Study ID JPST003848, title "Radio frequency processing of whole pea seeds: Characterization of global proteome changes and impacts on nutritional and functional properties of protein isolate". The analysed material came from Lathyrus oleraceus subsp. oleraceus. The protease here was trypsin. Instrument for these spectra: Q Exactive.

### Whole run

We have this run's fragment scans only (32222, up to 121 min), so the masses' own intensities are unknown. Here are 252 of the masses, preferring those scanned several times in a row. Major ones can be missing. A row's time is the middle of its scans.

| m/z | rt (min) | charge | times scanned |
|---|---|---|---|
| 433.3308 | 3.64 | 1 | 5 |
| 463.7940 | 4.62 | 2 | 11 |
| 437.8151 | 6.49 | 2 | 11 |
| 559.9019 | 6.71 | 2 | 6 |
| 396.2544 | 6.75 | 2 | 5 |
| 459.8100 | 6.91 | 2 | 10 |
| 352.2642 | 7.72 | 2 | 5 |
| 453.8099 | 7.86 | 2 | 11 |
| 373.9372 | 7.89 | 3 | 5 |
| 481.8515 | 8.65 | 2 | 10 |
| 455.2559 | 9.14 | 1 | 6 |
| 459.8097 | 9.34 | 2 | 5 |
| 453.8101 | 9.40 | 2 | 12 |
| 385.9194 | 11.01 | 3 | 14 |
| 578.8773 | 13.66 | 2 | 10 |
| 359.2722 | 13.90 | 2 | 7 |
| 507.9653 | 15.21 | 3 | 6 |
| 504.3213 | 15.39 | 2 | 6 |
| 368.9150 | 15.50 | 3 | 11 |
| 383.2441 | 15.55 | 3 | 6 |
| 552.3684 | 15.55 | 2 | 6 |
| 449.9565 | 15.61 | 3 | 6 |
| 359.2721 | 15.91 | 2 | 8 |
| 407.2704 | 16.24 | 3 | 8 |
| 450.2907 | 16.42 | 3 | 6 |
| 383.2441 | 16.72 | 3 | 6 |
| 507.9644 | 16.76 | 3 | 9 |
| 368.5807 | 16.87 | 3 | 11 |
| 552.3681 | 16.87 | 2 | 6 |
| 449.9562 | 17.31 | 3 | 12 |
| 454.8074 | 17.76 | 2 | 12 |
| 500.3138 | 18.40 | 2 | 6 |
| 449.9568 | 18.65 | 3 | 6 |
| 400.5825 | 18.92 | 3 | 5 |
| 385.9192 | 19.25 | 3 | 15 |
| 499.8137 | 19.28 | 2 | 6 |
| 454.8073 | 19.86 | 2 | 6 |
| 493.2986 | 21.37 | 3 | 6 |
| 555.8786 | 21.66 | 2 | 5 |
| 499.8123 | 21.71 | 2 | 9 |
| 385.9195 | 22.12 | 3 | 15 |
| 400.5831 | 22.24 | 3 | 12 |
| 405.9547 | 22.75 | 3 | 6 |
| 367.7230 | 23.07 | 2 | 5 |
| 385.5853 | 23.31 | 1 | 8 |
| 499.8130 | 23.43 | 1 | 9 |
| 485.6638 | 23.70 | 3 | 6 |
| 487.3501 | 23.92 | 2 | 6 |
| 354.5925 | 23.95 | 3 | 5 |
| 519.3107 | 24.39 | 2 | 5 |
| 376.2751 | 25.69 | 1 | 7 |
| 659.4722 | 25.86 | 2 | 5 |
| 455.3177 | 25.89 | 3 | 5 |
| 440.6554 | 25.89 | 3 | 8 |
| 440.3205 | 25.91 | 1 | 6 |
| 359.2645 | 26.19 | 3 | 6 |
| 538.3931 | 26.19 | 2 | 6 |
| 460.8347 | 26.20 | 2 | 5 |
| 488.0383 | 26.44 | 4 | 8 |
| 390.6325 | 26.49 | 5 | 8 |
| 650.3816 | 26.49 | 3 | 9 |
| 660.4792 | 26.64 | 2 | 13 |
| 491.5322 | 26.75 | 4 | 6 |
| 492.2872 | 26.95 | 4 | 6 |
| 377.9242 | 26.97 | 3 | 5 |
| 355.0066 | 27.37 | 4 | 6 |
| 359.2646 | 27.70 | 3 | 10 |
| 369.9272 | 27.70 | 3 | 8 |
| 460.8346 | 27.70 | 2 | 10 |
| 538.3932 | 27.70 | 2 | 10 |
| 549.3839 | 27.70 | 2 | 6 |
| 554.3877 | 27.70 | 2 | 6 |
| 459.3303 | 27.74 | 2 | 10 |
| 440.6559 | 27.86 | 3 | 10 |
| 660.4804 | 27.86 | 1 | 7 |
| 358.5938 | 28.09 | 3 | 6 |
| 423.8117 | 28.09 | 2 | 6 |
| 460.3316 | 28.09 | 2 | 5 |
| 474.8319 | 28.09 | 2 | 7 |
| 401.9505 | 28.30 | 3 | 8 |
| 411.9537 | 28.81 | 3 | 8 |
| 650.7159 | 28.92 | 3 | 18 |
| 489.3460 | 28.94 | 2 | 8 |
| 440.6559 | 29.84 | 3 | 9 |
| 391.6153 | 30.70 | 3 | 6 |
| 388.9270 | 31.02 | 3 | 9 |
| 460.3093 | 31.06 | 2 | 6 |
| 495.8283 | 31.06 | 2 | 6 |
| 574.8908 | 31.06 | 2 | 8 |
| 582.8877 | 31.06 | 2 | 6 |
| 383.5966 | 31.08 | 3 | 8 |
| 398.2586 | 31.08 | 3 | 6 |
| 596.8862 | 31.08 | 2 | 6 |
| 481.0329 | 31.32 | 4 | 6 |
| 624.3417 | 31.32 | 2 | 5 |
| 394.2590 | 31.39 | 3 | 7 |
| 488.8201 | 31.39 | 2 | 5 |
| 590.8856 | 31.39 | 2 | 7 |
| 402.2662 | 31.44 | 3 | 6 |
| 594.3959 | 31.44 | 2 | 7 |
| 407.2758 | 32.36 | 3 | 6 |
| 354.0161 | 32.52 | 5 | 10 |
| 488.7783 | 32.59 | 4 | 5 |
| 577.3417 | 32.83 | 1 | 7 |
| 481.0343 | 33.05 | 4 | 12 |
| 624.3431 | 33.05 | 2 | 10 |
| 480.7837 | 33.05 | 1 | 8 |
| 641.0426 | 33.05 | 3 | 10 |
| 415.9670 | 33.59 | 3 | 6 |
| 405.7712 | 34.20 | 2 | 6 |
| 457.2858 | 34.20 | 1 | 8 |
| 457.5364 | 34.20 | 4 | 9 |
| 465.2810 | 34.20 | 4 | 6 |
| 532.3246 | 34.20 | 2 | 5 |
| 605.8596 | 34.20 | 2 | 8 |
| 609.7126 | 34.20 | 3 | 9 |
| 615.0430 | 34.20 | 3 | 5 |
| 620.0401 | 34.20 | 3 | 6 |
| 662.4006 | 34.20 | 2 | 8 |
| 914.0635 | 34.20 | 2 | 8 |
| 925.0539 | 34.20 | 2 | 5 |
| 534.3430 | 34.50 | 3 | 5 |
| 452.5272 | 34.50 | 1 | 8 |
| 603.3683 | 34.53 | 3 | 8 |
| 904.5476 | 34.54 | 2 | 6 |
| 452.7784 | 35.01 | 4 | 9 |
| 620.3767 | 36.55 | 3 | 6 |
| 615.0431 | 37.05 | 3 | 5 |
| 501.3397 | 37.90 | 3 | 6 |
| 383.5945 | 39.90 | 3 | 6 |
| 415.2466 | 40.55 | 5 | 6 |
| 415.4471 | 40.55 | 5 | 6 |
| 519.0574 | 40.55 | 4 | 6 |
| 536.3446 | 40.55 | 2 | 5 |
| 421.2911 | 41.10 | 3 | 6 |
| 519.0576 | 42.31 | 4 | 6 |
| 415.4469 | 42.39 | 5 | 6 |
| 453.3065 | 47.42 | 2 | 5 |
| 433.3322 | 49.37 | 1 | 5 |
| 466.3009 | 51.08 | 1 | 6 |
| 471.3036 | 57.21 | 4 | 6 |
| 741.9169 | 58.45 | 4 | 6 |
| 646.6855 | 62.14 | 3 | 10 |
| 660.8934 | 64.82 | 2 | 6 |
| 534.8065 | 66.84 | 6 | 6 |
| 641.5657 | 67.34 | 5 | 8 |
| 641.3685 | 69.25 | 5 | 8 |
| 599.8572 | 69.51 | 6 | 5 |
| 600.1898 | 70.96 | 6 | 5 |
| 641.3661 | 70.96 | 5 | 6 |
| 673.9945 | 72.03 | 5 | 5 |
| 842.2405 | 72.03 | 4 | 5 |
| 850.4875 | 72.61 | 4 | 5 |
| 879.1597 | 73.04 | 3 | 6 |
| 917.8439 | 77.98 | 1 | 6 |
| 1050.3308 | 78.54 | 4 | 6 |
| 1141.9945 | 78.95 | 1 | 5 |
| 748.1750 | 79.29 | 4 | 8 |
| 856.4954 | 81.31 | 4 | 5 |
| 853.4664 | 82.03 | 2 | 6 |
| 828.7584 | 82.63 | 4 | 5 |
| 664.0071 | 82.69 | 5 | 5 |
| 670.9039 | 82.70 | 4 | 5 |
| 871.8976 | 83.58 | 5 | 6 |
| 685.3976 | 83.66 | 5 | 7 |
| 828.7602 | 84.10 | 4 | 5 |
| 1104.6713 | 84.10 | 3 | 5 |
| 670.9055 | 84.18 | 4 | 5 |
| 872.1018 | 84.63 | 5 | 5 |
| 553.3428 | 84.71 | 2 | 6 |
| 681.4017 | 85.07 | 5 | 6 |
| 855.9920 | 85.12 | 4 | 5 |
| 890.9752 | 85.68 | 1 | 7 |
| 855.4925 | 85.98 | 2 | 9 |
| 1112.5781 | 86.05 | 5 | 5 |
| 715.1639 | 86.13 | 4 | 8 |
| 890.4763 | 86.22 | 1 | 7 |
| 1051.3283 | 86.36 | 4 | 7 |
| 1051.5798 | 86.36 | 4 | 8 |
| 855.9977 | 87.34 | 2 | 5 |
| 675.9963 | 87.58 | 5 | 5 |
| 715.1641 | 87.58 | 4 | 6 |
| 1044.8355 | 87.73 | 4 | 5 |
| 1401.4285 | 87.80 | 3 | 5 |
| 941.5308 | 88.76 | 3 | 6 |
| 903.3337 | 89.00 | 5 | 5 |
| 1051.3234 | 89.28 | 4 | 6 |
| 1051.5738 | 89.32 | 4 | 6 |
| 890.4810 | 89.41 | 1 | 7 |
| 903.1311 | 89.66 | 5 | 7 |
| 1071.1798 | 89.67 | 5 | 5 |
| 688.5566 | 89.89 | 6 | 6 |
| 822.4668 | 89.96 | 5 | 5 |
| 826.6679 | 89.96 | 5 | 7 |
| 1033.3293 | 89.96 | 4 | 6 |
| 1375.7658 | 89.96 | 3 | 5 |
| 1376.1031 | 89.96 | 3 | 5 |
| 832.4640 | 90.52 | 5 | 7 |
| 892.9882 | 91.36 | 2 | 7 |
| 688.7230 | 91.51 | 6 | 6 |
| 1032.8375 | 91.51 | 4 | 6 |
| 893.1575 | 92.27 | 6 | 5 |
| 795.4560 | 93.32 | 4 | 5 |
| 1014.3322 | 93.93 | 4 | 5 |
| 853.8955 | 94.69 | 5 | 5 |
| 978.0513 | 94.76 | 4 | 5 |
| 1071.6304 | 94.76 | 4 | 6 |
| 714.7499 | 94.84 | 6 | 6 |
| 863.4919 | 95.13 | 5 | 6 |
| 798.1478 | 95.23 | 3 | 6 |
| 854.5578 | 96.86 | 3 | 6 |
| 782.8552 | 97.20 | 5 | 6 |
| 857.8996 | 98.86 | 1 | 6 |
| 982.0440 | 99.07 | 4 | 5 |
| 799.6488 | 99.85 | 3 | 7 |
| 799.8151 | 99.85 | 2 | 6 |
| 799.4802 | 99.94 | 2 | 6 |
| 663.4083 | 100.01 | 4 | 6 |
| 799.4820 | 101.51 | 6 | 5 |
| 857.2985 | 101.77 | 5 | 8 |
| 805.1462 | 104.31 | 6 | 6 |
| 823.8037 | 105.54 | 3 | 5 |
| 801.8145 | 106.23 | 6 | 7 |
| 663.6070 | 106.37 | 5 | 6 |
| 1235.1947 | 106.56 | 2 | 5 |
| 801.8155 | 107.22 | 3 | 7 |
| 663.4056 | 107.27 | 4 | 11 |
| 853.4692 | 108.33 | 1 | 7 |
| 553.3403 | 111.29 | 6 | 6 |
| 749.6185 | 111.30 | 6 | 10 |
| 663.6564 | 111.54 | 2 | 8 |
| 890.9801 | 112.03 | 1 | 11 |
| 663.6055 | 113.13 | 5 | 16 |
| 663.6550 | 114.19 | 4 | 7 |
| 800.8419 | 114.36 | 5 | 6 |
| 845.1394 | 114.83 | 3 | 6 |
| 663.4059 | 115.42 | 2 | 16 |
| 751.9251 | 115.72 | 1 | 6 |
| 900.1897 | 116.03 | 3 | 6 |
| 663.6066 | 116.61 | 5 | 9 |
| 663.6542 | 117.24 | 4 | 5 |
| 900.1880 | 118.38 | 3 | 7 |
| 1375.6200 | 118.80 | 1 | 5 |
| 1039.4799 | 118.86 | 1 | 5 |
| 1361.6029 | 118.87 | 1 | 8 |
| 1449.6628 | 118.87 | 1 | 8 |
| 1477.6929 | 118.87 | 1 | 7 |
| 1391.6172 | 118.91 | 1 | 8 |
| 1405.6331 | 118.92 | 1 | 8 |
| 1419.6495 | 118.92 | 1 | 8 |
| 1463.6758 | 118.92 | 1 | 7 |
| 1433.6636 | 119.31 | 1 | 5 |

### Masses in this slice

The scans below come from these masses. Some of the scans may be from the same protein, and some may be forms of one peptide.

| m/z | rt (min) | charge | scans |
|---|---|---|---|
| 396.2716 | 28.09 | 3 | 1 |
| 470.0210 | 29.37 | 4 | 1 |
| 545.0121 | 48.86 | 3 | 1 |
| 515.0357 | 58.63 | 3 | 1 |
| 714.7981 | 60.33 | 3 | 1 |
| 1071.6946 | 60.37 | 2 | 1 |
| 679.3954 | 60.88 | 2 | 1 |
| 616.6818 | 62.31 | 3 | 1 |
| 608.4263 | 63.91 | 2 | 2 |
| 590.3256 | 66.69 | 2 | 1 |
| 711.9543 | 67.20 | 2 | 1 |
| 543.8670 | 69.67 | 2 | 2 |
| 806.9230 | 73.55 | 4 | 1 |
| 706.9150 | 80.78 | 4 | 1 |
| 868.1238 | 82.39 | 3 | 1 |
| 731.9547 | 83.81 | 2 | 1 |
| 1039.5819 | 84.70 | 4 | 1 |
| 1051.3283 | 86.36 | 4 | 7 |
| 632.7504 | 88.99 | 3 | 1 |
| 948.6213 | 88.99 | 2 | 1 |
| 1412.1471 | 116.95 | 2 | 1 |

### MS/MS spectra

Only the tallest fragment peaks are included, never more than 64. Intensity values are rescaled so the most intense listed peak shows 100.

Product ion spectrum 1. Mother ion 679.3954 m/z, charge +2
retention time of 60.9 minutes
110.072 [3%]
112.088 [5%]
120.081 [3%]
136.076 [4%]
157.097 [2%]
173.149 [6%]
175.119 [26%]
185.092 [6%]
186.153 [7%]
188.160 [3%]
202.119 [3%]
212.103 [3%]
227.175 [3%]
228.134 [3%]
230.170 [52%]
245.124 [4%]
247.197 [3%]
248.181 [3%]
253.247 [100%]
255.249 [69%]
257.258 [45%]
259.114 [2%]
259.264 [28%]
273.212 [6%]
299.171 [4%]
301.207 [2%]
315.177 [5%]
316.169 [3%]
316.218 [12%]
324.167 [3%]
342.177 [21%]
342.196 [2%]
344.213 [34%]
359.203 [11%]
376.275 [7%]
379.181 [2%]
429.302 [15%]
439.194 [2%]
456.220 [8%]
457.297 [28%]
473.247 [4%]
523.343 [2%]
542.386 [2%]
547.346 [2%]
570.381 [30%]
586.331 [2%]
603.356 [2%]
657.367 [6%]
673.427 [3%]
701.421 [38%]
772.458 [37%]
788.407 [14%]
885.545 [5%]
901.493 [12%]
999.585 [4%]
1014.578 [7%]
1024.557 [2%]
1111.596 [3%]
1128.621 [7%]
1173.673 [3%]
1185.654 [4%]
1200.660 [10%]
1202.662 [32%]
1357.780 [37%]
Annotated peaks: y1+ +R (175.119), y3+ +PS (359.203), y4+ +N (473.247), y5+ +L (586.331), y6+ +A (657.367), y7+ +M (788.407), y8+ +L (901.493), y9+ +I (1014.578), b1+ +(tmt)-N (344.213), b2+ +I (457.297), b3+ +L (570.381), b4+ +M (701.421), b5+ +A (772.458), b6+ +L (885.545), b7+ +N (999.585), y2-NH3+ (245.124), y3-NH3+ (342.177), y4-NH3+ (456.220), a1+ (316.218), a2+ (429.302), a3+ (542.386), a4+ (673.427), precursor+ (1357.780), int. ALN (299.171), int. LMA (316.169), imm R-NH3 (112.088), intact tag (230.170)
Proposed sequence: (tmt)-NILMALNPSR - 0.99
Source protein: Prohibitin (KIW84_056413, A0A9D4X0K8)

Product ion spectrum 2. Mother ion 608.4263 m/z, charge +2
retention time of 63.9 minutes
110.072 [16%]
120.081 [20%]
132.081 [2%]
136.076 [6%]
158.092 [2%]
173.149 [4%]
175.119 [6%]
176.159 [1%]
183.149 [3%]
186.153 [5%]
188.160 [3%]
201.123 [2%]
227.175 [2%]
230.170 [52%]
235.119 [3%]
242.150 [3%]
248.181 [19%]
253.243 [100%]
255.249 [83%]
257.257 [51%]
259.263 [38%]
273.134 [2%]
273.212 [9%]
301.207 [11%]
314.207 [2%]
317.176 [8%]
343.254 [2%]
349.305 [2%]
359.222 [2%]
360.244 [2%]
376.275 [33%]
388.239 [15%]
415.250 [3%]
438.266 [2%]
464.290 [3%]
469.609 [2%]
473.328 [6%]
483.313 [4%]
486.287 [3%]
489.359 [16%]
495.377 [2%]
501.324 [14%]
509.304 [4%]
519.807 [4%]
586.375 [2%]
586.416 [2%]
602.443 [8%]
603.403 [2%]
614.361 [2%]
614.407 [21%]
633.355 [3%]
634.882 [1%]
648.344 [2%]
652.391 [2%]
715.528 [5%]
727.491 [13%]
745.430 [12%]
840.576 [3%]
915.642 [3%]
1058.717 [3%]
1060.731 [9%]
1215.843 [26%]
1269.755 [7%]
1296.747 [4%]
Annotated peaks: y1+ +K(tmt) (376.275), y2+ +L (489.359), y3+ +L (602.443), y4+ +L (715.528), y6+ +SL (915.642), b1+ +(tmt)-A (301.207), b2+ +S (388.239), b3+ +L (501.324), b4+ +L (614.407), b5+ +L (727.491), b6+ +L (840.576), b3-H2O+ (483.313), a1+ (273.212), a2+ (360.244), a3+ (473.328), a4+ (586.416), precursor+ (1215.843), int. SLL (314.207), intact tag (230.170)
Proposed sequence: (tmt)-ASLLLLK(tmt) - 0.98
Source protein: 5,10-methylenetetrahydrofolate dehydrogenase-5,10-methenyltetrahydrofolate cyclohydrolase (Q9ZTV0)

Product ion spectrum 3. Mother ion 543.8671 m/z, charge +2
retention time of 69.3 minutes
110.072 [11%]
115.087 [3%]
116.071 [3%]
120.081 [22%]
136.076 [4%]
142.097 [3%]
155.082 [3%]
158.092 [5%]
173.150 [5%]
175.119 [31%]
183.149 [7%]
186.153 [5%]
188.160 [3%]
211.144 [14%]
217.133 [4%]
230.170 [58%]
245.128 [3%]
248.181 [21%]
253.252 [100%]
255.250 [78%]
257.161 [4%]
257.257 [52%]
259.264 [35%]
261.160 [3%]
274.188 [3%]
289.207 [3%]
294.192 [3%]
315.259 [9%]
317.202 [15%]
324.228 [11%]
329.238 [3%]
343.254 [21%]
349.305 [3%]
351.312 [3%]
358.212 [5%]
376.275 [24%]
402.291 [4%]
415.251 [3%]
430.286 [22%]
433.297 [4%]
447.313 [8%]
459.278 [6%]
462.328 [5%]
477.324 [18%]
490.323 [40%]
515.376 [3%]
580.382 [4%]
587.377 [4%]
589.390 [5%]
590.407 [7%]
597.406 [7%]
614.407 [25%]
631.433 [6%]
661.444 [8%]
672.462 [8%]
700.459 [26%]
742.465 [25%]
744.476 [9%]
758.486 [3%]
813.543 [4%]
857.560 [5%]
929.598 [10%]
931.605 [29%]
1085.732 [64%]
Annotated peaks: y1+ +R (175.119), y2+ +V (274.188), y5+ +PII (597.406), y6+ +F (744.476), b1+ +(tmt)-L (343.254), b2+ +F (490.323), b3+ +P (587.377), b4+ +I (700.459), b5+ +I (813.543), y1-NH3+ (158.092), y2-NH3+ (257.161), y5-NH3+ (580.382), a1+ (315.259), a2+ (462.328), a4+ (672.462), int. PII (324.228), int. FPI (358.212), imm F (120.081), intact tag (230.170)
Proposed sequence: (tmt)-LFPIIVR - 0.98
Source protein: DNA damage-binding protein 1 (KIW84_066389, A0A9D5AB44)

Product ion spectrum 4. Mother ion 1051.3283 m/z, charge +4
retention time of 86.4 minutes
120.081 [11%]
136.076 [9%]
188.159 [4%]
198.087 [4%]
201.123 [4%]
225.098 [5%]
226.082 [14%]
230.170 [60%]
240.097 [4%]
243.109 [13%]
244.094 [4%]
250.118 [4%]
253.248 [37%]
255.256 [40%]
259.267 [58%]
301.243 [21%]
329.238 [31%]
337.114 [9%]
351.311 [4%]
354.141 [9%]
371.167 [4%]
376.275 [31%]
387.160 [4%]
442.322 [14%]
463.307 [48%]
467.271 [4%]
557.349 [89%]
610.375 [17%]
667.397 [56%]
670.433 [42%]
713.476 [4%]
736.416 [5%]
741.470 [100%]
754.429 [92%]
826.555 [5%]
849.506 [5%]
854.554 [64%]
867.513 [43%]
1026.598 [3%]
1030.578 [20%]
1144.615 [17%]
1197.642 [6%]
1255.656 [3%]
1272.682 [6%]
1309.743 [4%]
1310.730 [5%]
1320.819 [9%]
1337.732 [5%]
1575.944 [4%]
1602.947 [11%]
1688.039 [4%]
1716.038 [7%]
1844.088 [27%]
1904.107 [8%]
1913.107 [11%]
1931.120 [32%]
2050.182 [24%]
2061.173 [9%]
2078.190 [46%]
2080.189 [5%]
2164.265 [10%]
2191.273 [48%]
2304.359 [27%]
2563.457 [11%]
Annotated peaks: nothing assigned
Proposed sequence: no peptide assigned

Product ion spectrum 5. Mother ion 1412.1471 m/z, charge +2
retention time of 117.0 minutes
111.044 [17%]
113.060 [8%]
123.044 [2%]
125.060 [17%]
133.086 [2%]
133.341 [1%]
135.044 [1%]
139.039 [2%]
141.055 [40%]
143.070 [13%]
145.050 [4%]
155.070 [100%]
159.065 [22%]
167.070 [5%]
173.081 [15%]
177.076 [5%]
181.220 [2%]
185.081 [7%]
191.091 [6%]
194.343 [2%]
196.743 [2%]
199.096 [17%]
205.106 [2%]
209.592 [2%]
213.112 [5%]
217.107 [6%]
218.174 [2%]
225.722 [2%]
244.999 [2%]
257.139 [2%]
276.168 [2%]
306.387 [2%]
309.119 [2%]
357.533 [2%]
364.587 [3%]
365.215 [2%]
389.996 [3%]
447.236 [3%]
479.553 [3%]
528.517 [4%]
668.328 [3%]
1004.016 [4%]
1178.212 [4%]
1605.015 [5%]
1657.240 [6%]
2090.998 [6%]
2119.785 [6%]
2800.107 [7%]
Annotated peaks: nothing assigned
Proposed sequence: unknown

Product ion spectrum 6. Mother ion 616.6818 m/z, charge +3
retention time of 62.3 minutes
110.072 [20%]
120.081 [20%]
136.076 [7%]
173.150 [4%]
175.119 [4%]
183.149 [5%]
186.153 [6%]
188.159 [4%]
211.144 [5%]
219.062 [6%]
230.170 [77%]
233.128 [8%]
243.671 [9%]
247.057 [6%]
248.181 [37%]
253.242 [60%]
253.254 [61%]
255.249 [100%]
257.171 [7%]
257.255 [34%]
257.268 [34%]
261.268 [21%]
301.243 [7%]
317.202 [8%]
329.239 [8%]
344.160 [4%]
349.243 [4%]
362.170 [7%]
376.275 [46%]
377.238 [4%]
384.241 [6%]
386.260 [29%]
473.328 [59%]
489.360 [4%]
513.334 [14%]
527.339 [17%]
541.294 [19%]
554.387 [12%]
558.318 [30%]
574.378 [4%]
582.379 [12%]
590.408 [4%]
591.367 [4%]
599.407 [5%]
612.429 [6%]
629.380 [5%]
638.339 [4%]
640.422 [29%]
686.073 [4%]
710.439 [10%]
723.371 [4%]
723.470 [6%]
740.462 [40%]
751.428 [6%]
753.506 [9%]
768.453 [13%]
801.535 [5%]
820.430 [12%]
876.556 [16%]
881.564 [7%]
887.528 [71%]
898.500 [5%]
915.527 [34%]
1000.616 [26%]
Annotated peaks: y1+ +K[+229.1629] (376.275), y2+ +P (473.328), y3+ +T (574.378), y4+ +C[+45.9877] (723.371), y5+ +P (820.430), b3+ +[+229.1629]-GRD (558.318), b5+ +PL (768.453), b6+ +F (915.527), b3-NH3+ (541.294), b4-NH3+ (638.339), b5-NH3+ (751.428), b6-NH3+ (898.500), a5+ (740.462), a6+ (887.528), imm F (120.081), intact tag (230.170)
Proposed sequence: [+229.1629]-GRDPLFLPC[+45.9877]TPK[+229.1629] - 0.90
Source protein: 5,10-methylenetetrahydrofolate dehydrogenase-5,10-methenyltetrahydrofolate cyclohydrolase (Q9ZTV0)
Another precursor seems to contribute: (tmt)-SPLLLQMNPIHK(tmt) (3+, m/z 617.04): y2+ (513.334), b3+ (527.339), b4+ (640.422), y4+ (723.470), b5+ (753.506), b6+ (881.564)

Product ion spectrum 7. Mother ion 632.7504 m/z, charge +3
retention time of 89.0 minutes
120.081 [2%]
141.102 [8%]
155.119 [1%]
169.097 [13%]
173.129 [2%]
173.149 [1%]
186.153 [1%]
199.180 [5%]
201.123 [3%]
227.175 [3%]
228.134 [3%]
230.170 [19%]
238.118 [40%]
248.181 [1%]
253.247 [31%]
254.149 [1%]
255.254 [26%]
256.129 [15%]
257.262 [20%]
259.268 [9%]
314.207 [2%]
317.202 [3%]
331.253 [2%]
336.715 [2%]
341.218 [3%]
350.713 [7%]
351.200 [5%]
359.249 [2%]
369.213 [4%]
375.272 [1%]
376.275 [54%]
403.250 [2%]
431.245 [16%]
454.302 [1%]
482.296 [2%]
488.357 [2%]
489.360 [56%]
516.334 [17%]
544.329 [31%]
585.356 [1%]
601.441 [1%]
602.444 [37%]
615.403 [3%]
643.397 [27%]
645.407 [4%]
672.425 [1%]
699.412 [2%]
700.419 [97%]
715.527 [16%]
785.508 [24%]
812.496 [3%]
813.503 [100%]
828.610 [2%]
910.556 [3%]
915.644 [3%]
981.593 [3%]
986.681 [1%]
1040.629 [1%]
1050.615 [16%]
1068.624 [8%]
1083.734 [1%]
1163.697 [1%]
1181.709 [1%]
Relative to scan 2, the neutral mass is about 680.39 Da heavier. The peaks in common include that scan's y1+, y2+, y3+, y4+ and y6+. Moved by the same mass: scan 2's b1+ to 981.593 (b8+ here), b2+ to 1068.624 (b9+ here), b3+ to 1181.709 (b10+ here).
Annotated peaks: y1+ +K(tmt) (376.275), y2+ +L (489.360), y3+ +L (602.444), y4+ +L (715.527), y5+ +L (828.610), y6+ +S (915.644), y7+ +A (986.681), y8+ +P (1083.734), b1+ +(tmt)-S (317.202), b2+ +N (431.245), b3+ +I (544.329), b4+ +V (643.397), b5+ +G (700.419), b6+ +L (813.503), b7+ +P (910.556), b8+ +A (981.593), b9+ +S (1068.624), b10+ +L (1181.709), y1-NH3+ (359.249), b9-H2O+ (1050.615), b10-H2O+ (1163.697), a2+ (403.250), a3+ (516.334), a4+ (615.403), a5+ (672.425), a6+ (785.508), a9+ (1040.629), int. PA-CO (141.102), int. PA (169.097), int. SL-CO (173.129), int. LL-CO (199.180), int. SL (201.123), int. LL (227.175), int. NI (228.134), int. PAS-H2O (238.118), int. PAS (256.129), int. SLL (314.207), int. LPAS (369.213), int. PASLL (482.296), intact tag (230.170)
Proposed sequence: (tmt)-SNIVGLPASLLLLK(tmt) - 0.99
Source protein: 5,10-methylenetetrahydrofolate dehydrogenase-5,10-methenyltetrahydrofolate cyclohydrolase (Q9ZTV0)

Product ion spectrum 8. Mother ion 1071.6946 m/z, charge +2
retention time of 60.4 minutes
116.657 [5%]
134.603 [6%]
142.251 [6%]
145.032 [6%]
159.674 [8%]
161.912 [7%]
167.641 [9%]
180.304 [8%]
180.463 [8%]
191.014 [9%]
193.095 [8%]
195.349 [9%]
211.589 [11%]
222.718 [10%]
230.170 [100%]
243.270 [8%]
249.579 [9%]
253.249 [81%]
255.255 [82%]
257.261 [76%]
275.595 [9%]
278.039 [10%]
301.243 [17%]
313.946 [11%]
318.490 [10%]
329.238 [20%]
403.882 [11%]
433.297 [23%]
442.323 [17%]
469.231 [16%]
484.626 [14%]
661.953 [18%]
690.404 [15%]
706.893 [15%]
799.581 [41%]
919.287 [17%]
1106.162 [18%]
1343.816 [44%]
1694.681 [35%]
Annotated peaks: y2+ +GK(tmt) (433.297), y12+ (1343.816), b1+ +(tmt)-V (329.238), b2+ +I (442.323), b3+ +K(tmt) (799.581), a1+ (301.243), intact tag (230.170)
Proposed sequence: (tmt)-VIK(tmt)PTVLIGSSGVGK(tmt) - 0.90
Source protein: Malic enzyme (KIW84_070459, A0A9D4ZTM9)

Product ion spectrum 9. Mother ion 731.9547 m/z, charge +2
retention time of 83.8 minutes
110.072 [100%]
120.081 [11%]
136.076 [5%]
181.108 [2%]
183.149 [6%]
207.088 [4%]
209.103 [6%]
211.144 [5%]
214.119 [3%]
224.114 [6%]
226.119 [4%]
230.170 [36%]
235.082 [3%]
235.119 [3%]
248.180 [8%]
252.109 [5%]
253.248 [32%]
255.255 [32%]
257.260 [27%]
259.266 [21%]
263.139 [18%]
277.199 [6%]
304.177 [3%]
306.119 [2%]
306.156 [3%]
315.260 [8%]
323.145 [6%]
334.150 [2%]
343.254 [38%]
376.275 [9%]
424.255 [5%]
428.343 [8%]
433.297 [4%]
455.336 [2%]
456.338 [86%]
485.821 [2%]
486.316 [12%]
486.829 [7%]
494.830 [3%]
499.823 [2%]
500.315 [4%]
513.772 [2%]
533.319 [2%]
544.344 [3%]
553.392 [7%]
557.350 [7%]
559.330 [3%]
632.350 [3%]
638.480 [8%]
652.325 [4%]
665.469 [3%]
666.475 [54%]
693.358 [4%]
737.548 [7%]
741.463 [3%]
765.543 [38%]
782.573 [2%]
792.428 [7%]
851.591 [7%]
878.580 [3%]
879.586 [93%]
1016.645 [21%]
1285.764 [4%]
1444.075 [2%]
Annotated peaks: y2+ +PF (263.139), b1+ +(tmt)-L (343.254), b2+ +I (456.338), b3+ +P (553.392), b4+ +L (666.475), b5+ +V (765.543), b6+ +N (879.586), b7+ +H (1016.645), b8++ +A (544.344), b7-H2O++ (499.823), b7-NH3++ (500.315), a1+ (315.260), a2+ (428.343), a4+ (638.480), a5+ (737.548), a6+ (851.591), int. HA-CO (181.108), int. IP-CO (183.149), int. HA (209.103), int. IP (211.144), int. VN (214.119), int. NH-CO (224.114), int. NH (252.109), int. NHA (323.145), int. PLVN (424.255), int. PLVNHA (632.350), imm H (110.072), imm F (120.081), intact tag (230.170)
Proposed sequence: (tmt)-LIPLVNHALPF - 0.99
Source protein: Importin subunit beta-1 (KIW84_052354, A0A9D5AHA8)

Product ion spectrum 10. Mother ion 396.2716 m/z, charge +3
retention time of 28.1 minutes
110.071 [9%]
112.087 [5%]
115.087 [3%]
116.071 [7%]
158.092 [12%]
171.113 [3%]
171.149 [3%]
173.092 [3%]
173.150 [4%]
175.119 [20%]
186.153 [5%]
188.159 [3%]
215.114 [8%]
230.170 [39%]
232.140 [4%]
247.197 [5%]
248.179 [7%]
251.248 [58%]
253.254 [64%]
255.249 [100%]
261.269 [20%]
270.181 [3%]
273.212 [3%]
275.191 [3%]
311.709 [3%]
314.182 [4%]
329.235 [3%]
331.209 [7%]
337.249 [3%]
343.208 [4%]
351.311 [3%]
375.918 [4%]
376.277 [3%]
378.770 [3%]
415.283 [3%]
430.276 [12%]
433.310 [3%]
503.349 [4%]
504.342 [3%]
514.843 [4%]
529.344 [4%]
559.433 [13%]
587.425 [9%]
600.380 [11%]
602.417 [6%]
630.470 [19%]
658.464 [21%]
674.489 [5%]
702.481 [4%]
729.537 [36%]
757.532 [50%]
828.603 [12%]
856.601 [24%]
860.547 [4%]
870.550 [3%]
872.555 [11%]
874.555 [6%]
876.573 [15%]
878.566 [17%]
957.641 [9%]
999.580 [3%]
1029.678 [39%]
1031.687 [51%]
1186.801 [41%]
Annotated peaks: y1+ +R (175.119), y2+ +G (232.140), y3+ +V (331.209), y4+ +V (430.276), y5+ +V (529.344), y6+ +A (600.380), b1+ +(tmt)-K(tmt) (587.425), b2+ +A (658.464), b3+ +V (757.532), b4+ +V (856.601), y1-NH3+ (158.092), y2-NH3+ (215.114), y3-NH3+ (314.182), a1+ (559.433), a2+ (630.470), a3+ (729.537), a4+ (828.603), precursor+ (1186.801), int. AVV (270.181), imm R-NH3 (112.087), intact tag (230.170)
Proposed sequence: (tmt)-K(tmt)AVVVGR - 0.99
Source protein: 5,10-methylenetetrahydrofolate dehydrogenase-5,10-methenyltetrahydrofolate cyclohydrolase (Q9ZTV0)

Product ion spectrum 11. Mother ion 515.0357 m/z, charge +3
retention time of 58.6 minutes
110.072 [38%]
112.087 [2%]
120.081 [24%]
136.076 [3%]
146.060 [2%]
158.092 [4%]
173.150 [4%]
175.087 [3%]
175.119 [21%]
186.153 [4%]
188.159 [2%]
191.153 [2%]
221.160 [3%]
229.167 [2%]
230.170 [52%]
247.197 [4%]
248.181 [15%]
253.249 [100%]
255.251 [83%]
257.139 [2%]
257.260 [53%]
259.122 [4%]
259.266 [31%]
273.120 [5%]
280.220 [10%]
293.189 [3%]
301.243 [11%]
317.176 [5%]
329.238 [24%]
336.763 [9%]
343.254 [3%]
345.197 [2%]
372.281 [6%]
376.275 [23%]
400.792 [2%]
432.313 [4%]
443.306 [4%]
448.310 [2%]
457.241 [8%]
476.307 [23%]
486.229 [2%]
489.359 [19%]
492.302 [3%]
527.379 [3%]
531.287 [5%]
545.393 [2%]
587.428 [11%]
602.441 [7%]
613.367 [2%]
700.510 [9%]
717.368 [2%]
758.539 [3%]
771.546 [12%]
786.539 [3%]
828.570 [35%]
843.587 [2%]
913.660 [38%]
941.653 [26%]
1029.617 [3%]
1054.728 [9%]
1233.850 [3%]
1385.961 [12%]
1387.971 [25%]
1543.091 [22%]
Annotated peaks: y1+ +K(tmt) (376.275), y2+ +L (489.359), y3+ +I (602.441), y6+ +AGL (843.587), b1+ +(tmt)-K(tmt) (587.428), b2+ +L (700.510), b3+ +A (771.546), b4+ +G (828.570), b5+ +L (941.653), b6+ +I (1054.728), a5+ (913.660), precursor+ (1543.091), intact tag (230.170)
Proposed sequence: (tmt)-K(tmt)LAGLILK(tmt) - 0.99
Source protein: Importin subunit beta-1 (KIW84_052354, A0A9D5AHA8)

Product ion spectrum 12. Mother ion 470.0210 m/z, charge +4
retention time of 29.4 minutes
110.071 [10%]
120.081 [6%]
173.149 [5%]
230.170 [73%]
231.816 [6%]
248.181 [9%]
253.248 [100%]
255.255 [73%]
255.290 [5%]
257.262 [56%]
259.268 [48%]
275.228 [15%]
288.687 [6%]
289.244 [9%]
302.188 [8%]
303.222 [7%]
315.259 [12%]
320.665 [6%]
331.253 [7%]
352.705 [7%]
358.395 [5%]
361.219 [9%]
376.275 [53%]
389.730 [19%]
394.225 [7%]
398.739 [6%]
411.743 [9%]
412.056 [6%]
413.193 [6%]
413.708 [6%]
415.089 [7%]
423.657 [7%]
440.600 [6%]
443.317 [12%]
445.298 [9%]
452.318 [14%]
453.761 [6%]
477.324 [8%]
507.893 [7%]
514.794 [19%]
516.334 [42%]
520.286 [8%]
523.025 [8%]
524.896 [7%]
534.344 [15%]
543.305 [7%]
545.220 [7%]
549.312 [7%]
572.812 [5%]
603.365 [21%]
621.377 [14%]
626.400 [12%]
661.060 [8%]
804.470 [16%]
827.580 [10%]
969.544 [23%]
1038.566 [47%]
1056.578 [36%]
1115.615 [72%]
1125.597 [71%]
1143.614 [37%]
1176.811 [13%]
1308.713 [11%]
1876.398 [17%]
Annotated peaks: y1+ +K(tmt) (376.275), y2+ +T (477.324), y3+ +G (534.344), y4+ +S (621.377), b4++ (361.219), b5++ +T (411.743), b6+ +F (969.544), b7+ +S (1056.578), b8+ +S (1143.614), y3-H2O+ (516.334), y4-H2O+ (603.365), y4-H2O++ (302.188), b4-NH3++ (352.705), b5-H2O+ (804.470), b7-H2O+ (1038.566), b8-H2O+ (1125.597), a1+ (303.222), a8+ (1115.615), imm H (110.071), imm F (120.081), intact tag (230.170)
Proposed sequence: (tmt)-TRPHTFSSISGTK(tmt) - 0.99
Source protein: Prohibitin (KIW84_056413, A0A9D4X0K8)

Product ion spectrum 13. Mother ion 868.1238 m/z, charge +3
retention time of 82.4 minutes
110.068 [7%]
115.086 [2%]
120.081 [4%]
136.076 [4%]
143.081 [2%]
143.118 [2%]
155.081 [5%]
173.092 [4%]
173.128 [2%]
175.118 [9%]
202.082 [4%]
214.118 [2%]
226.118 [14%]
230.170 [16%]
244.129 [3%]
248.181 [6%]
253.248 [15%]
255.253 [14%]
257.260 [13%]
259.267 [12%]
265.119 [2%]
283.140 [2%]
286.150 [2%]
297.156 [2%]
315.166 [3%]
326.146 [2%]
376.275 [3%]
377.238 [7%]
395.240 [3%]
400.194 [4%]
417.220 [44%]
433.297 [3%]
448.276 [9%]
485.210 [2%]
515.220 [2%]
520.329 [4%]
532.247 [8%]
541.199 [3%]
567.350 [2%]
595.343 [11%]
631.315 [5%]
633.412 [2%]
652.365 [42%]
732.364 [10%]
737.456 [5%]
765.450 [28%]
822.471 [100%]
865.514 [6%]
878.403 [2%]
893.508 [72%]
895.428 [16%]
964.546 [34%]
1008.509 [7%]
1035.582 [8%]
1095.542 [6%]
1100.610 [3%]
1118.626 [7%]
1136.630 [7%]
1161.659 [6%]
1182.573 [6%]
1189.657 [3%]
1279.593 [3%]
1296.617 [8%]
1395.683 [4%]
Annotated peaks: y1+ +R (175.118), y4+ +GGQ (417.220), y5+ +D (532.247), y6+ +V (631.315), y7+ +T (732.364), y8+ +Y (895.428), y9+ +L (1008.509), y10+ +S (1095.542), y11+ +S (1182.573), y12+ +N (1296.617), y13+ +V (1395.683), b1+ +(tmt)-F (377.238), b2+ +A (448.276), b3+ +F (595.343), b4+ +G (652.365), b5+ +L (765.450), b6+ +G (822.471), b7+ +A (893.508), b8+ +A (964.546), b9+ +A (1035.582), b10+ +T (1136.630), y2-NH3+ (286.150), y4-NH3+ (400.194), y5-NH3+ (515.220), y8-NH3+ (878.403), y12-NH3+ (1279.593), b10-H2O+ (1118.626), b11-H2O+ (1189.657), a3+ (567.350), a5+ (737.456), a7+ (865.514), int. AA-CO (115.086), int. AA (143.081), int. AT-H2O (155.081), int. AT (173.092), int. NS (202.082), int. VN (214.118), int. AAT-H2O (226.118), int. AAT (244.129), int. YT (265.119), int. AAAT (315.166), imm F (120.081), imm Y (136.076), intact tag (230.170)
Proposed sequence: (tmt)-FAFGLGAAATAVNSSLYTVDGGQR - 0.99
Source protein: Prohibitin (KIW84_056413, A0A9D4X0K8)

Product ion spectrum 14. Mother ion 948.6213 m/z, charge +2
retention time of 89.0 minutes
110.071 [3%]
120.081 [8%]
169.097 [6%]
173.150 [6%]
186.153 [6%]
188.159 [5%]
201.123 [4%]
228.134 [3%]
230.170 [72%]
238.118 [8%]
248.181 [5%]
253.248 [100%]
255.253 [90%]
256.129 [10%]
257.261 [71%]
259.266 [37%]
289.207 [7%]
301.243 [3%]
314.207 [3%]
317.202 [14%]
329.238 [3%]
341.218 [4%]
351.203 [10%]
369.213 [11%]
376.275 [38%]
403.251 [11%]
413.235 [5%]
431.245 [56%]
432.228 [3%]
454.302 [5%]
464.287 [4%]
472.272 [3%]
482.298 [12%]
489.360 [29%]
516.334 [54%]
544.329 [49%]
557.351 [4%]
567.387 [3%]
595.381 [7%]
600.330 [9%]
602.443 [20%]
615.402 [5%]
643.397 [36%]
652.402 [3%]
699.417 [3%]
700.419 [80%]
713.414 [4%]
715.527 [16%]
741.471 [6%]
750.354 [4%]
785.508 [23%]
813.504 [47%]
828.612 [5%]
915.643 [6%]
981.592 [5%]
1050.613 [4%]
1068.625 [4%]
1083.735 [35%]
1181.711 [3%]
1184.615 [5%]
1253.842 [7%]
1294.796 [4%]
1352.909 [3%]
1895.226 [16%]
The same neutral mass as scan 7, in a different charge state and at about the same time. The peaks in common include that scan's b10+, y1+, y2+, y3+, y4+, y5+, y6+ and y8+.
Annotated peaks: y1+ +K(tmt) (376.275), y2+ +L (489.360), y3+ +L (602.443), y4+ +L (715.527), y5+ +L (828.612), y6+ +S (915.643), y8+ +PA (1083.735), y10+ +GL (1253.842), y11+ +V (1352.909), b1+ +(tmt)-S (317.202), b2+ +N (431.245), b3+ +I (544.329), b4+ +V (643.397), b5+ +G (700.419), b6+ +L (813.504), b8+ +PA (981.592), b9+ +S (1068.625), b10+ +L (1181.711), b11+ +L (1294.796), b2-H2O+ (413.235), b9-H2O+ (1050.613), a1+ (289.207), a2+ (403.251), a3+ (516.334), a4+ (615.402), a6+ (785.508), int. PA (169.097), int. SL (201.123), int. NI (228.134), int. PAS-H2O (238.118), int. PAS (256.129), int. SLL (314.207), int. LPAS (369.213), int. PASLL (482.298), int. PASLLL (595.381), intact tag (230.170)
Proposed sequence: (tmt)-SNIVGLPASLLLLK(tmt) - 0.99
Source protein: 5,10-methylenetetrahydrofolate dehydrogenase-5,10-methenyltetrahydrofolate cyclohydrolase (Q9ZTV0)

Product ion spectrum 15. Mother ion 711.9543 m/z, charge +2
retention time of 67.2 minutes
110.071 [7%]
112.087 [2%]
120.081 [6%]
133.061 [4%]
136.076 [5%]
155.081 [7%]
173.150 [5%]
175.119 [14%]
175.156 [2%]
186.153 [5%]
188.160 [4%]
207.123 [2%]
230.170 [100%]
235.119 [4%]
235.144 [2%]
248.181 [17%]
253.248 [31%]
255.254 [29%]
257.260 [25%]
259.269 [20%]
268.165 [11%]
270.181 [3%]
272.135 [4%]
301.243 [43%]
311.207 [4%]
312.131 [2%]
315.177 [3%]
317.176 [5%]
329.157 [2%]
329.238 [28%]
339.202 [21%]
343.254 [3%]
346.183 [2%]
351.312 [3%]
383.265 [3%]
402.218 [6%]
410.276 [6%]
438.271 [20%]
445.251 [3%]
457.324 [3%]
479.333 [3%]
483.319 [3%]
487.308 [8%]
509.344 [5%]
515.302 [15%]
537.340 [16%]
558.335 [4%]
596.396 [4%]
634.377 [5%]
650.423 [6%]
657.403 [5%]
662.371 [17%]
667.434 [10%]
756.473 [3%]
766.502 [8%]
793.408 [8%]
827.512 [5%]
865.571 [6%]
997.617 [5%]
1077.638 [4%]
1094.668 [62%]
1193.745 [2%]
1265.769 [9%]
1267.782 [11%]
Annotated peaks: y1+ +R (175.119), y3+ +GN (346.183), y4+ +V (445.251), y5+ +I (558.335), y6+ +V (657.403), y7+ +V (756.473), y8+ +A (827.512), y10+ +GL (997.617), y11+ +P (1094.668), b1+ +(tmt)-V (329.238), b4+ +PGL (596.396), b5+ +A (667.434), b6+ +V (766.502), b7+ +V (865.571), y2-NH3+ (272.135), y3-NH3+ (329.157), y11-NH3+ (1077.638), a1+ (301.243), int. PGL (268.165), int. AVV (270.181), int. PGLA (339.202), int. LAVV (383.265), int. PGLAV (438.271), int. PGLAVV (537.340), imm R-NH3 (112.087), intact tag (230.170)
Proposed sequence: (tmt)-VPGLAVVIVGNR - 0.99
Source protein: 5,10-methylenetetrahydrofolate dehydrogenase-5,10-methenyltetrahydrofolate cyclohydrolase (Q9ZTV0)

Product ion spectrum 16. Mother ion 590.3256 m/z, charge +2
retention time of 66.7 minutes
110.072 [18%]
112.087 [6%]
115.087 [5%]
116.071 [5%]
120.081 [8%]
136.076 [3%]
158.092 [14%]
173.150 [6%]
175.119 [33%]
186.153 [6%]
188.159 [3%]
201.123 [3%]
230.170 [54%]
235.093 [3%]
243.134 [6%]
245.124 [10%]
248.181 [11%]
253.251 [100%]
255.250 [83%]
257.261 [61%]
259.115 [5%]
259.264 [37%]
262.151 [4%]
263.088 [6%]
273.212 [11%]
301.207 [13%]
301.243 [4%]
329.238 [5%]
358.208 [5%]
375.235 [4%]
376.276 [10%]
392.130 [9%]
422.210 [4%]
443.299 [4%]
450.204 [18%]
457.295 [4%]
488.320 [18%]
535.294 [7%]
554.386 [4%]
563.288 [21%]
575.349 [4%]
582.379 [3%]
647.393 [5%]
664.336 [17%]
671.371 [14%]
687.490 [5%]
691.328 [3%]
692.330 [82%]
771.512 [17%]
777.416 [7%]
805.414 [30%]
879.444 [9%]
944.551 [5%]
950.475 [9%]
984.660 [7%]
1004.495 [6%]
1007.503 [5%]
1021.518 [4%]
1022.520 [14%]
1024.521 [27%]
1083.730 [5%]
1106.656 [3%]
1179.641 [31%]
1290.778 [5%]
Annotated peaks: y1+ +R (175.119), y2+ +S (262.151), y3+ +L (375.235), y4+ +L (488.320), y7+ +C[+45.9877]LE (879.444), b1+ +[+229.1629]-A (301.207), b2+ +C[+45.9877] (450.204), b3+ +L (563.288), b4+ +E (692.330), b5+ +L (805.414), y1-NH3+ (158.092), y2-NH3+ (245.124), y3-NH3+ (358.208), a1+ (273.212), a2+ (422.210), a3+ (535.294), a4+ (664.336), a5+ (777.416), precursor+ (1179.641), int. C[+45.9877]LE (392.130), imm R-NH3 (112.087), intact tag (230.170)
Proposed sequence: [+229.1629]-AC[+45.9877]LELLSR - 0.90
Source protein: 5,10-methylenetetrahydrofolate dehydrogenase-5,10-methenyltetrahydrofolate cyclohydrolase (Q9ZTV0)

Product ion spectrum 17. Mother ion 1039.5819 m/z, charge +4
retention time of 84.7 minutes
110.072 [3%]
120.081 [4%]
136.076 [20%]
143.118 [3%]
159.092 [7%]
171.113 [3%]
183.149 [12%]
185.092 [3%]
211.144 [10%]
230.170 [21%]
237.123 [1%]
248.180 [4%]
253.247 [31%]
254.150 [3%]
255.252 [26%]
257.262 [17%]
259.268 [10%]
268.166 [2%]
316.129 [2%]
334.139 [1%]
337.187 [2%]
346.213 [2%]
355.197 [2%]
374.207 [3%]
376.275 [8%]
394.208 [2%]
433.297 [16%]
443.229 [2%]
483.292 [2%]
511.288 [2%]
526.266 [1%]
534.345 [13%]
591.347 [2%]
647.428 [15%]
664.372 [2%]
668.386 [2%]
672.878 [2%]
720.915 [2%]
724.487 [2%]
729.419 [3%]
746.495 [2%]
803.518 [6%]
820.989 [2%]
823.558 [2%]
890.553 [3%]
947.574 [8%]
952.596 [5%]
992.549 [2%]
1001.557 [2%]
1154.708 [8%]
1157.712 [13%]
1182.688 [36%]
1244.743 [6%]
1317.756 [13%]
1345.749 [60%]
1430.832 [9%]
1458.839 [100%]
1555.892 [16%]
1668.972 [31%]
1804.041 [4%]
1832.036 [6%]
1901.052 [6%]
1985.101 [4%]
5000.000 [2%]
Annotated peaks: y1+ +K(tmt) (376.275), y2+ +G (433.297), y3+ +T (534.345), y4+ +L (647.428), y5+ +V (746.495), y6+ +G (803.518), y7+ +S (890.553), y8+ +G (947.574), y10+ +PL (1157.712), y11+ +S (1244.743), y12+ +W (1430.832), b2+ +(tmt)-HK(tmt) (724.487), b3+ +V (823.558), b4+ +E (952.596), b6+ +TE (1182.688), b7+ +Y (1345.749), b8+ +L (1458.839), b9+ +P (1555.892), b10+ +L (1668.972), b11+ +Y (1832.036), b7-H2O++ (664.372), b8-H2O++ (720.915), b12-H2O+ (1901.052), b13-H2O++ (1001.557), a7+ (1317.756), a11+ (1804.041), int. GL-CO (143.118), int. GL (171.113), int. LP-CO (183.149), int. SP (185.092), int. LP (211.144), int. PLG (268.166), int. SPLG (355.197), int. YLP (374.207), int. PLGSGV (511.288), imm H (110.072), imm Y (136.076), imm W (159.092), intact tag (230.170)
Proposed sequence: (tmt)-HK(tmt)VETEYLPLYSTYGLGLTTWSPLGSGVLTGK(tmt) - 0.99
Source protein: Probable voltage-gated potassium channel subunit beta (KIW84_061311, A0A9D4W4P0)

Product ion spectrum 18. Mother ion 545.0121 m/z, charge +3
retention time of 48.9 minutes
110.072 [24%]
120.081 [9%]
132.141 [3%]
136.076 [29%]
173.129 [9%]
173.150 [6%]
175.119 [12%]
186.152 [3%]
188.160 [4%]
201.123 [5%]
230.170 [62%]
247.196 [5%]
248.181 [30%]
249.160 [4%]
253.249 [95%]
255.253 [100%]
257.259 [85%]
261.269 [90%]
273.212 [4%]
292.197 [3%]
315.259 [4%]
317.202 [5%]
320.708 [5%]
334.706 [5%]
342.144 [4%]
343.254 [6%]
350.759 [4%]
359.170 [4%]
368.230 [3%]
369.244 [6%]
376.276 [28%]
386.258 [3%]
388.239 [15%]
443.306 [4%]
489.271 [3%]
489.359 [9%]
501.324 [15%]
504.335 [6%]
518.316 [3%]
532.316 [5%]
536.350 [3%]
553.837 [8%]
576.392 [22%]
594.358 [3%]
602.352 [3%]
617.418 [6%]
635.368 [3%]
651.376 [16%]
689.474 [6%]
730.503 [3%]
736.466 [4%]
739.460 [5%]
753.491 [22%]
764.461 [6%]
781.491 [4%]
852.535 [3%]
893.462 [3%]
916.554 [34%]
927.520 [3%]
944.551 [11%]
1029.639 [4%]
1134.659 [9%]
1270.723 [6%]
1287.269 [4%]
Annotated peaks: y1+ +K(tmt) (376.276), y2+ +L (489.359), y3+ +S (576.392), y4+ +I (689.474), y5+ +Y (852.535), b4++ (334.706), b5+ +L (781.491), b6+ +Y (944.551), b3-NH3+ (594.358), b4-NH3+ (651.376), b5-NH3+ (764.461), b6-NH3+ (927.520), a5+ (753.491), a6+ (916.554), imm Y (136.076), intact tag (230.170)
Proposed sequence: (tmt)-RPQGLYISLK(tmt) - 0.99
Source protein: Malic enzyme (KIW84_070459, A0A9D4ZTM9)

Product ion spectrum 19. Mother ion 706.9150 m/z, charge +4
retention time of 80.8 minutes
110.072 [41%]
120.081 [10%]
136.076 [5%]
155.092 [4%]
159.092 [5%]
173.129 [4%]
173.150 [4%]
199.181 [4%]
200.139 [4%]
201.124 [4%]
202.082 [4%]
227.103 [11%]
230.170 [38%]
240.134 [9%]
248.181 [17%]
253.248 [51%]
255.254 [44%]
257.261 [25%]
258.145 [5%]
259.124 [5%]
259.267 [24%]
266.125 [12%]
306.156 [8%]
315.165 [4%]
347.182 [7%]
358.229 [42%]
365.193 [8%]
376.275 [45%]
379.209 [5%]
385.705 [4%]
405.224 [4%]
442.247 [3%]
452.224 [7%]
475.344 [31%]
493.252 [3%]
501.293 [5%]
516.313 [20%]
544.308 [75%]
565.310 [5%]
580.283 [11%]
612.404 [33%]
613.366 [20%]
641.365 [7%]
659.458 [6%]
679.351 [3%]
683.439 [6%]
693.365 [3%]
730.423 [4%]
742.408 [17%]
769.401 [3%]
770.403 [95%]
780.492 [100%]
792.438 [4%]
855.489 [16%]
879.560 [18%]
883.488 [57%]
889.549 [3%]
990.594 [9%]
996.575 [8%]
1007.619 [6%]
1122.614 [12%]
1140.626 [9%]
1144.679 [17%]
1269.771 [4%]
Annotated peaks: y1+ +K(tmt) (376.275), y2+ +V (475.344), y3+ +H (612.404), y4+ +A (683.439), y5+ +P (780.492), y6+ +V (879.560), y7+ +Q (1007.619), y8+ +H (1144.679), b1+ +(tmt)-Q (358.229), b2+ +W (544.308), b3+ +P (641.365), b4+ +E (770.403), b5+ +L (883.488), b6+ +I (996.575), b8+ +GS (1140.626), y7-NH3+ (990.594), b8-H2O+ (1122.614), a2+ (516.313), a3+ (613.366), a4+ (742.408), a5+ (855.489), int. SL-CO (173.129), int. SL (201.124), int. SN (202.082), int. PE (227.103), int. IGS-H2O (240.134), int. IGS (258.145), int. HQ (266.125), int. PAH (306.156), int. LSN (315.165), int. NIH (365.193), int. IHQ (379.209), int. VPAH (405.224), int. SNIH (452.224), int. NIHQ (493.252), imm H (110.072), imm W (159.092), intact tag (230.170)
Proposed sequence: (tmt)-QWPELIGSLLSNIHQVPAHVK(tmt) - 0.99
Source protein: Importin subunit beta-1 (KIW84_052354, A0A9D5AHA8)

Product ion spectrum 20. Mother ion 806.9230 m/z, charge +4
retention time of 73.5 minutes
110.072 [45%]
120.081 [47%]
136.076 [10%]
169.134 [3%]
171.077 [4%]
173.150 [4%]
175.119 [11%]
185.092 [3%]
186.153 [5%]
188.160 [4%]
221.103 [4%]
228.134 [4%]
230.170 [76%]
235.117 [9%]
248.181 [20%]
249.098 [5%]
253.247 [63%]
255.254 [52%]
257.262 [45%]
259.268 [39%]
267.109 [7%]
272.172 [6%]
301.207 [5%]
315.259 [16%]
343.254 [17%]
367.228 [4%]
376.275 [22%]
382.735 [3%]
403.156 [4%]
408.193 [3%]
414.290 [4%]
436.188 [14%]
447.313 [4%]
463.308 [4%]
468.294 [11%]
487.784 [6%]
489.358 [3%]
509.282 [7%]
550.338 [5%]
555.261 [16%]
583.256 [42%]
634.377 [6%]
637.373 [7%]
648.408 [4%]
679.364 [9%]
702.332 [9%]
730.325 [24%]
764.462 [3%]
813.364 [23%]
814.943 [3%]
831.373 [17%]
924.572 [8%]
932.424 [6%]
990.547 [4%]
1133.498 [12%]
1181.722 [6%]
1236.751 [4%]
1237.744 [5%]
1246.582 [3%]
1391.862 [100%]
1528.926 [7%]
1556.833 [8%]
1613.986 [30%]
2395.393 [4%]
Annotated peaks: y1+ +R (175.119), y2+ +P (272.172), y4+ +PV (468.294), y8+ (1181.722), y10+ +PL (1391.862), y11+ +H (1528.926), b2+ +[+229.1629]-GC[+45.9877] (436.188), b3+ +F (583.256), b4+ +F (730.325), b5+ +T (831.373), b6+ +T (932.424), b9+ +SGG (1133.498), b10+ +L (1246.582), b5-H2O+ (813.364), a2+ (408.193), a3+ (555.261), a4+ (702.332), int. LN (228.134), int. HP (235.117), int. EH-H2O (249.098), int. EH (267.109), int. PLNELK[+229.1629] (924.572), imm H (110.072), imm F (120.081), intact tag (230.170)
Proposed sequence: [+229.1629]-GC[+45.9877]FFTTSGGLSSFEHPLNELK[+229.1629]PVPR - 0.90
Source protein: DUF3700 domain-containing protein (KIW84_065526, A0A9D5AAI0)

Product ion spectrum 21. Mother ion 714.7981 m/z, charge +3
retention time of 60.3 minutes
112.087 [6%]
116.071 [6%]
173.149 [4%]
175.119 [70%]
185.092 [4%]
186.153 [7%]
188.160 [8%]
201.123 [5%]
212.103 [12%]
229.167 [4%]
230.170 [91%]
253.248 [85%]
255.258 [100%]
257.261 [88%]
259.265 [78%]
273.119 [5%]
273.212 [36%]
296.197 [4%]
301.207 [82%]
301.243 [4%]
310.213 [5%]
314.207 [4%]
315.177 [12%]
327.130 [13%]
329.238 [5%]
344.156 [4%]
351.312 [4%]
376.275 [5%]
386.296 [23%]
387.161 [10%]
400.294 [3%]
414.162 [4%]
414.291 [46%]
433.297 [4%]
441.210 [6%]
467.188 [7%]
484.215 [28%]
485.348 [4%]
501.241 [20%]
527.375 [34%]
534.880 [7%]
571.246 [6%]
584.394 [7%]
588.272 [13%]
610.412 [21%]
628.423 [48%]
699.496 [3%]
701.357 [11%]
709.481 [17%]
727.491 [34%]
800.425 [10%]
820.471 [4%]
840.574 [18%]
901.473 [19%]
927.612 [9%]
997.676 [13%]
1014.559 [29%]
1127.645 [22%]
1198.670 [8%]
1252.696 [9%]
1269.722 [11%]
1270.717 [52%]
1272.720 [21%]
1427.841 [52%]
Annotated peaks: y1+ +K(tmt) (376.275), y2+ +G (433.297), y7+ (820.471), b1+ +(tmt)-V (329.238), b3++ +IK(tmt) (400.294), b5+ +PT (997.676), a1+ (301.243), intact tag (230.170)
Proposed sequence: (tmt)-VIK(tmt)PTVLIGSSGVGK(tmt) - 0.90
Source protein: Malic enzyme (KIW84_070459, A0A9D4ZTM9)
Another precursor seems to contribute: (tmt)-AILTVLSPNDR (2+, m/z 714.42): y1+ (175.119), b2+ (414.291), y4+ (501.241), b3+ (527.375), y5+ (588.272), b4+ (628.423), y6+ (701.357), b5+ (727.491), y7+ (800.425), b6+ (840.574), y8+ (901.473), b7+ (927.612), y9+ (1014.559), y10+ (1127.645)

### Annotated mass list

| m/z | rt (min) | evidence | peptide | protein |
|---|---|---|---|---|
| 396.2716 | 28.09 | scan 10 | (tmt)-K(tmt)AVVVGR | 5,10-methylenetetrahydrofolate dehydrogenase-5,10-methenyltetrahydrofolate cyclohydrolase (Q9ZTV0) |
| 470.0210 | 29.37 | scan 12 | (tmt)-TRPHTFSSISGTK(tmt) | Prohibitin (A0A9D4X0K8) |
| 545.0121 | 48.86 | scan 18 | (tmt)-RPQGLYISLK(tmt) | Malic enzyme (A0A9D4ZTM9) |
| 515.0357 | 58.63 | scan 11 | (tmt)-K(tmt)LAGLILK(tmt) | Importin subunit beta-1 (A0A9D5AHA8) |
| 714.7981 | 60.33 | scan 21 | (tmt)-VIK(tmt)PTVLIGSSGVGK(tmt) | Malic enzyme (A0A9D4ZTM9) |
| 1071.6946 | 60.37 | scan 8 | (tmt)-VIK(tmt)PTVLIGSSGVGK(tmt) | Malic enzyme (A0A9D4ZTM9) |
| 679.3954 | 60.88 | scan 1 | (tmt)-NILMALNPSR | Prohibitin (A0A9D4X0K8) |
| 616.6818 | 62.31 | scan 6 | [+229.1629]-GRDPLFLPC[+45.9877]TPK[+229.1629] | 5,10-methylenetetrahydrofolate dehydrogenase-5,10-methenyltetrahydrofolate cyclohydrolase (Q9ZTV0) |
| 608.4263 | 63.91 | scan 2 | (tmt)-ASLLLLK(tmt) | 5,10-methylenetetrahydrofolate dehydrogenase-5,10-methenyltetrahydrofolate cyclohydrolase (Q9ZTV0) |
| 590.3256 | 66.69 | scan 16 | [+229.1629]-AC[+45.9877]LELLSR | 5,10-methylenetetrahydrofolate dehydrogenase-5,10-methenyltetrahydrofolate cyclohydrolase (Q9ZTV0) |
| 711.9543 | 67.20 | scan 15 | (tmt)-VPGLAVVIVGNR | 5,10-methylenetetrahydrofolate dehydrogenase-5,10-methenyltetrahydrofolate cyclohydrolase (Q9ZTV0) |
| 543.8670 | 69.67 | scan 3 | (tmt)-LFPIIVR | DNA damage-binding protein 1 (A0A9D5AB44) |
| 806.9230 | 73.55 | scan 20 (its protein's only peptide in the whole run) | [+229.1629]-GC[+45.9877]FFTTSGGLSSFEHPLNELK[+229.1629]PVPR | DUF3700 domain-containing protein (A0A9D5AAI0) (rests on one peptide) |
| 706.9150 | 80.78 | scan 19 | (tmt)-QWPELIGSLLSNIHQVPAHVK(tmt) | Importin subunit beta-1 (A0A9D5AHA8) |
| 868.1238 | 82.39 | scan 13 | (tmt)-FAFGLGAAATAVNSSLYTVDGGQR | Prohibitin (A0A9D4X0K8) |
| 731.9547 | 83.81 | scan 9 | (tmt)-LIPLVNHALPF | Importin subunit beta-1 (A0A9D5AHA8) |
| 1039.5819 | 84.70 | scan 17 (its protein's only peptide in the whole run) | (tmt)-HK(tmt)VETEYLPLYSTYGLGLTTWSPLGSGVLTGK(tmt) | Probable voltage-gated potassium channel subunit beta (A0A9D4W4P0) (rests on one peptide) |
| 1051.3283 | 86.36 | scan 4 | unassigned | - |
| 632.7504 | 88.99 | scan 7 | (tmt)-SNIVGLPASLLLLK(tmt) | 5,10-methylenetetrahydrofolate dehydrogenase-5,10-methenyltetrahydrofolate cyclohydrolase (Q9ZTV0) |
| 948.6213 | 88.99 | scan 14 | (tmt)-SNIVGLPASLLLLK(tmt) | 5,10-methylenetetrahydrofolate dehydrogenase-5,10-methenyltetrahydrofolate cyclohydrolase (Q9ZTV0) |
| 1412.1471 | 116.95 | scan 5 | unassigned | - |

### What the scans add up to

- Scans 1, 12 and 13: 3 peptides of Prohibitin (KIW84_056413, A0A9D4X0K8). These scans cover residues 17-40, 76-88 and 270-279 of its 279 residues.
- Scans 2, 6, 7, 10, 14, 15 and 16: 6 peptides of 5,10-methylenetetrahydrofolate dehydrogenase-5,10-methenyltetrahydrofolate cyclohydrolase (Q9ZTV0). These scans cover residues 32-43, 134-153 and 162-182 of its 294 residues.
- Scans 8, 18 and 21: 2 peptides of Malic enzyme (KIW84_070459, A0A9D4ZTM9). These scans cover residues 184-193 and 437-451 of its 619 residues.
- Scans 9, 11 and 19: 3 peptides of Importin subunit beta-1 (KIW84_052354, A0A9D5AHA8). These scans cover residues 57-64, 128-148 and 403-413 of its 871 residues.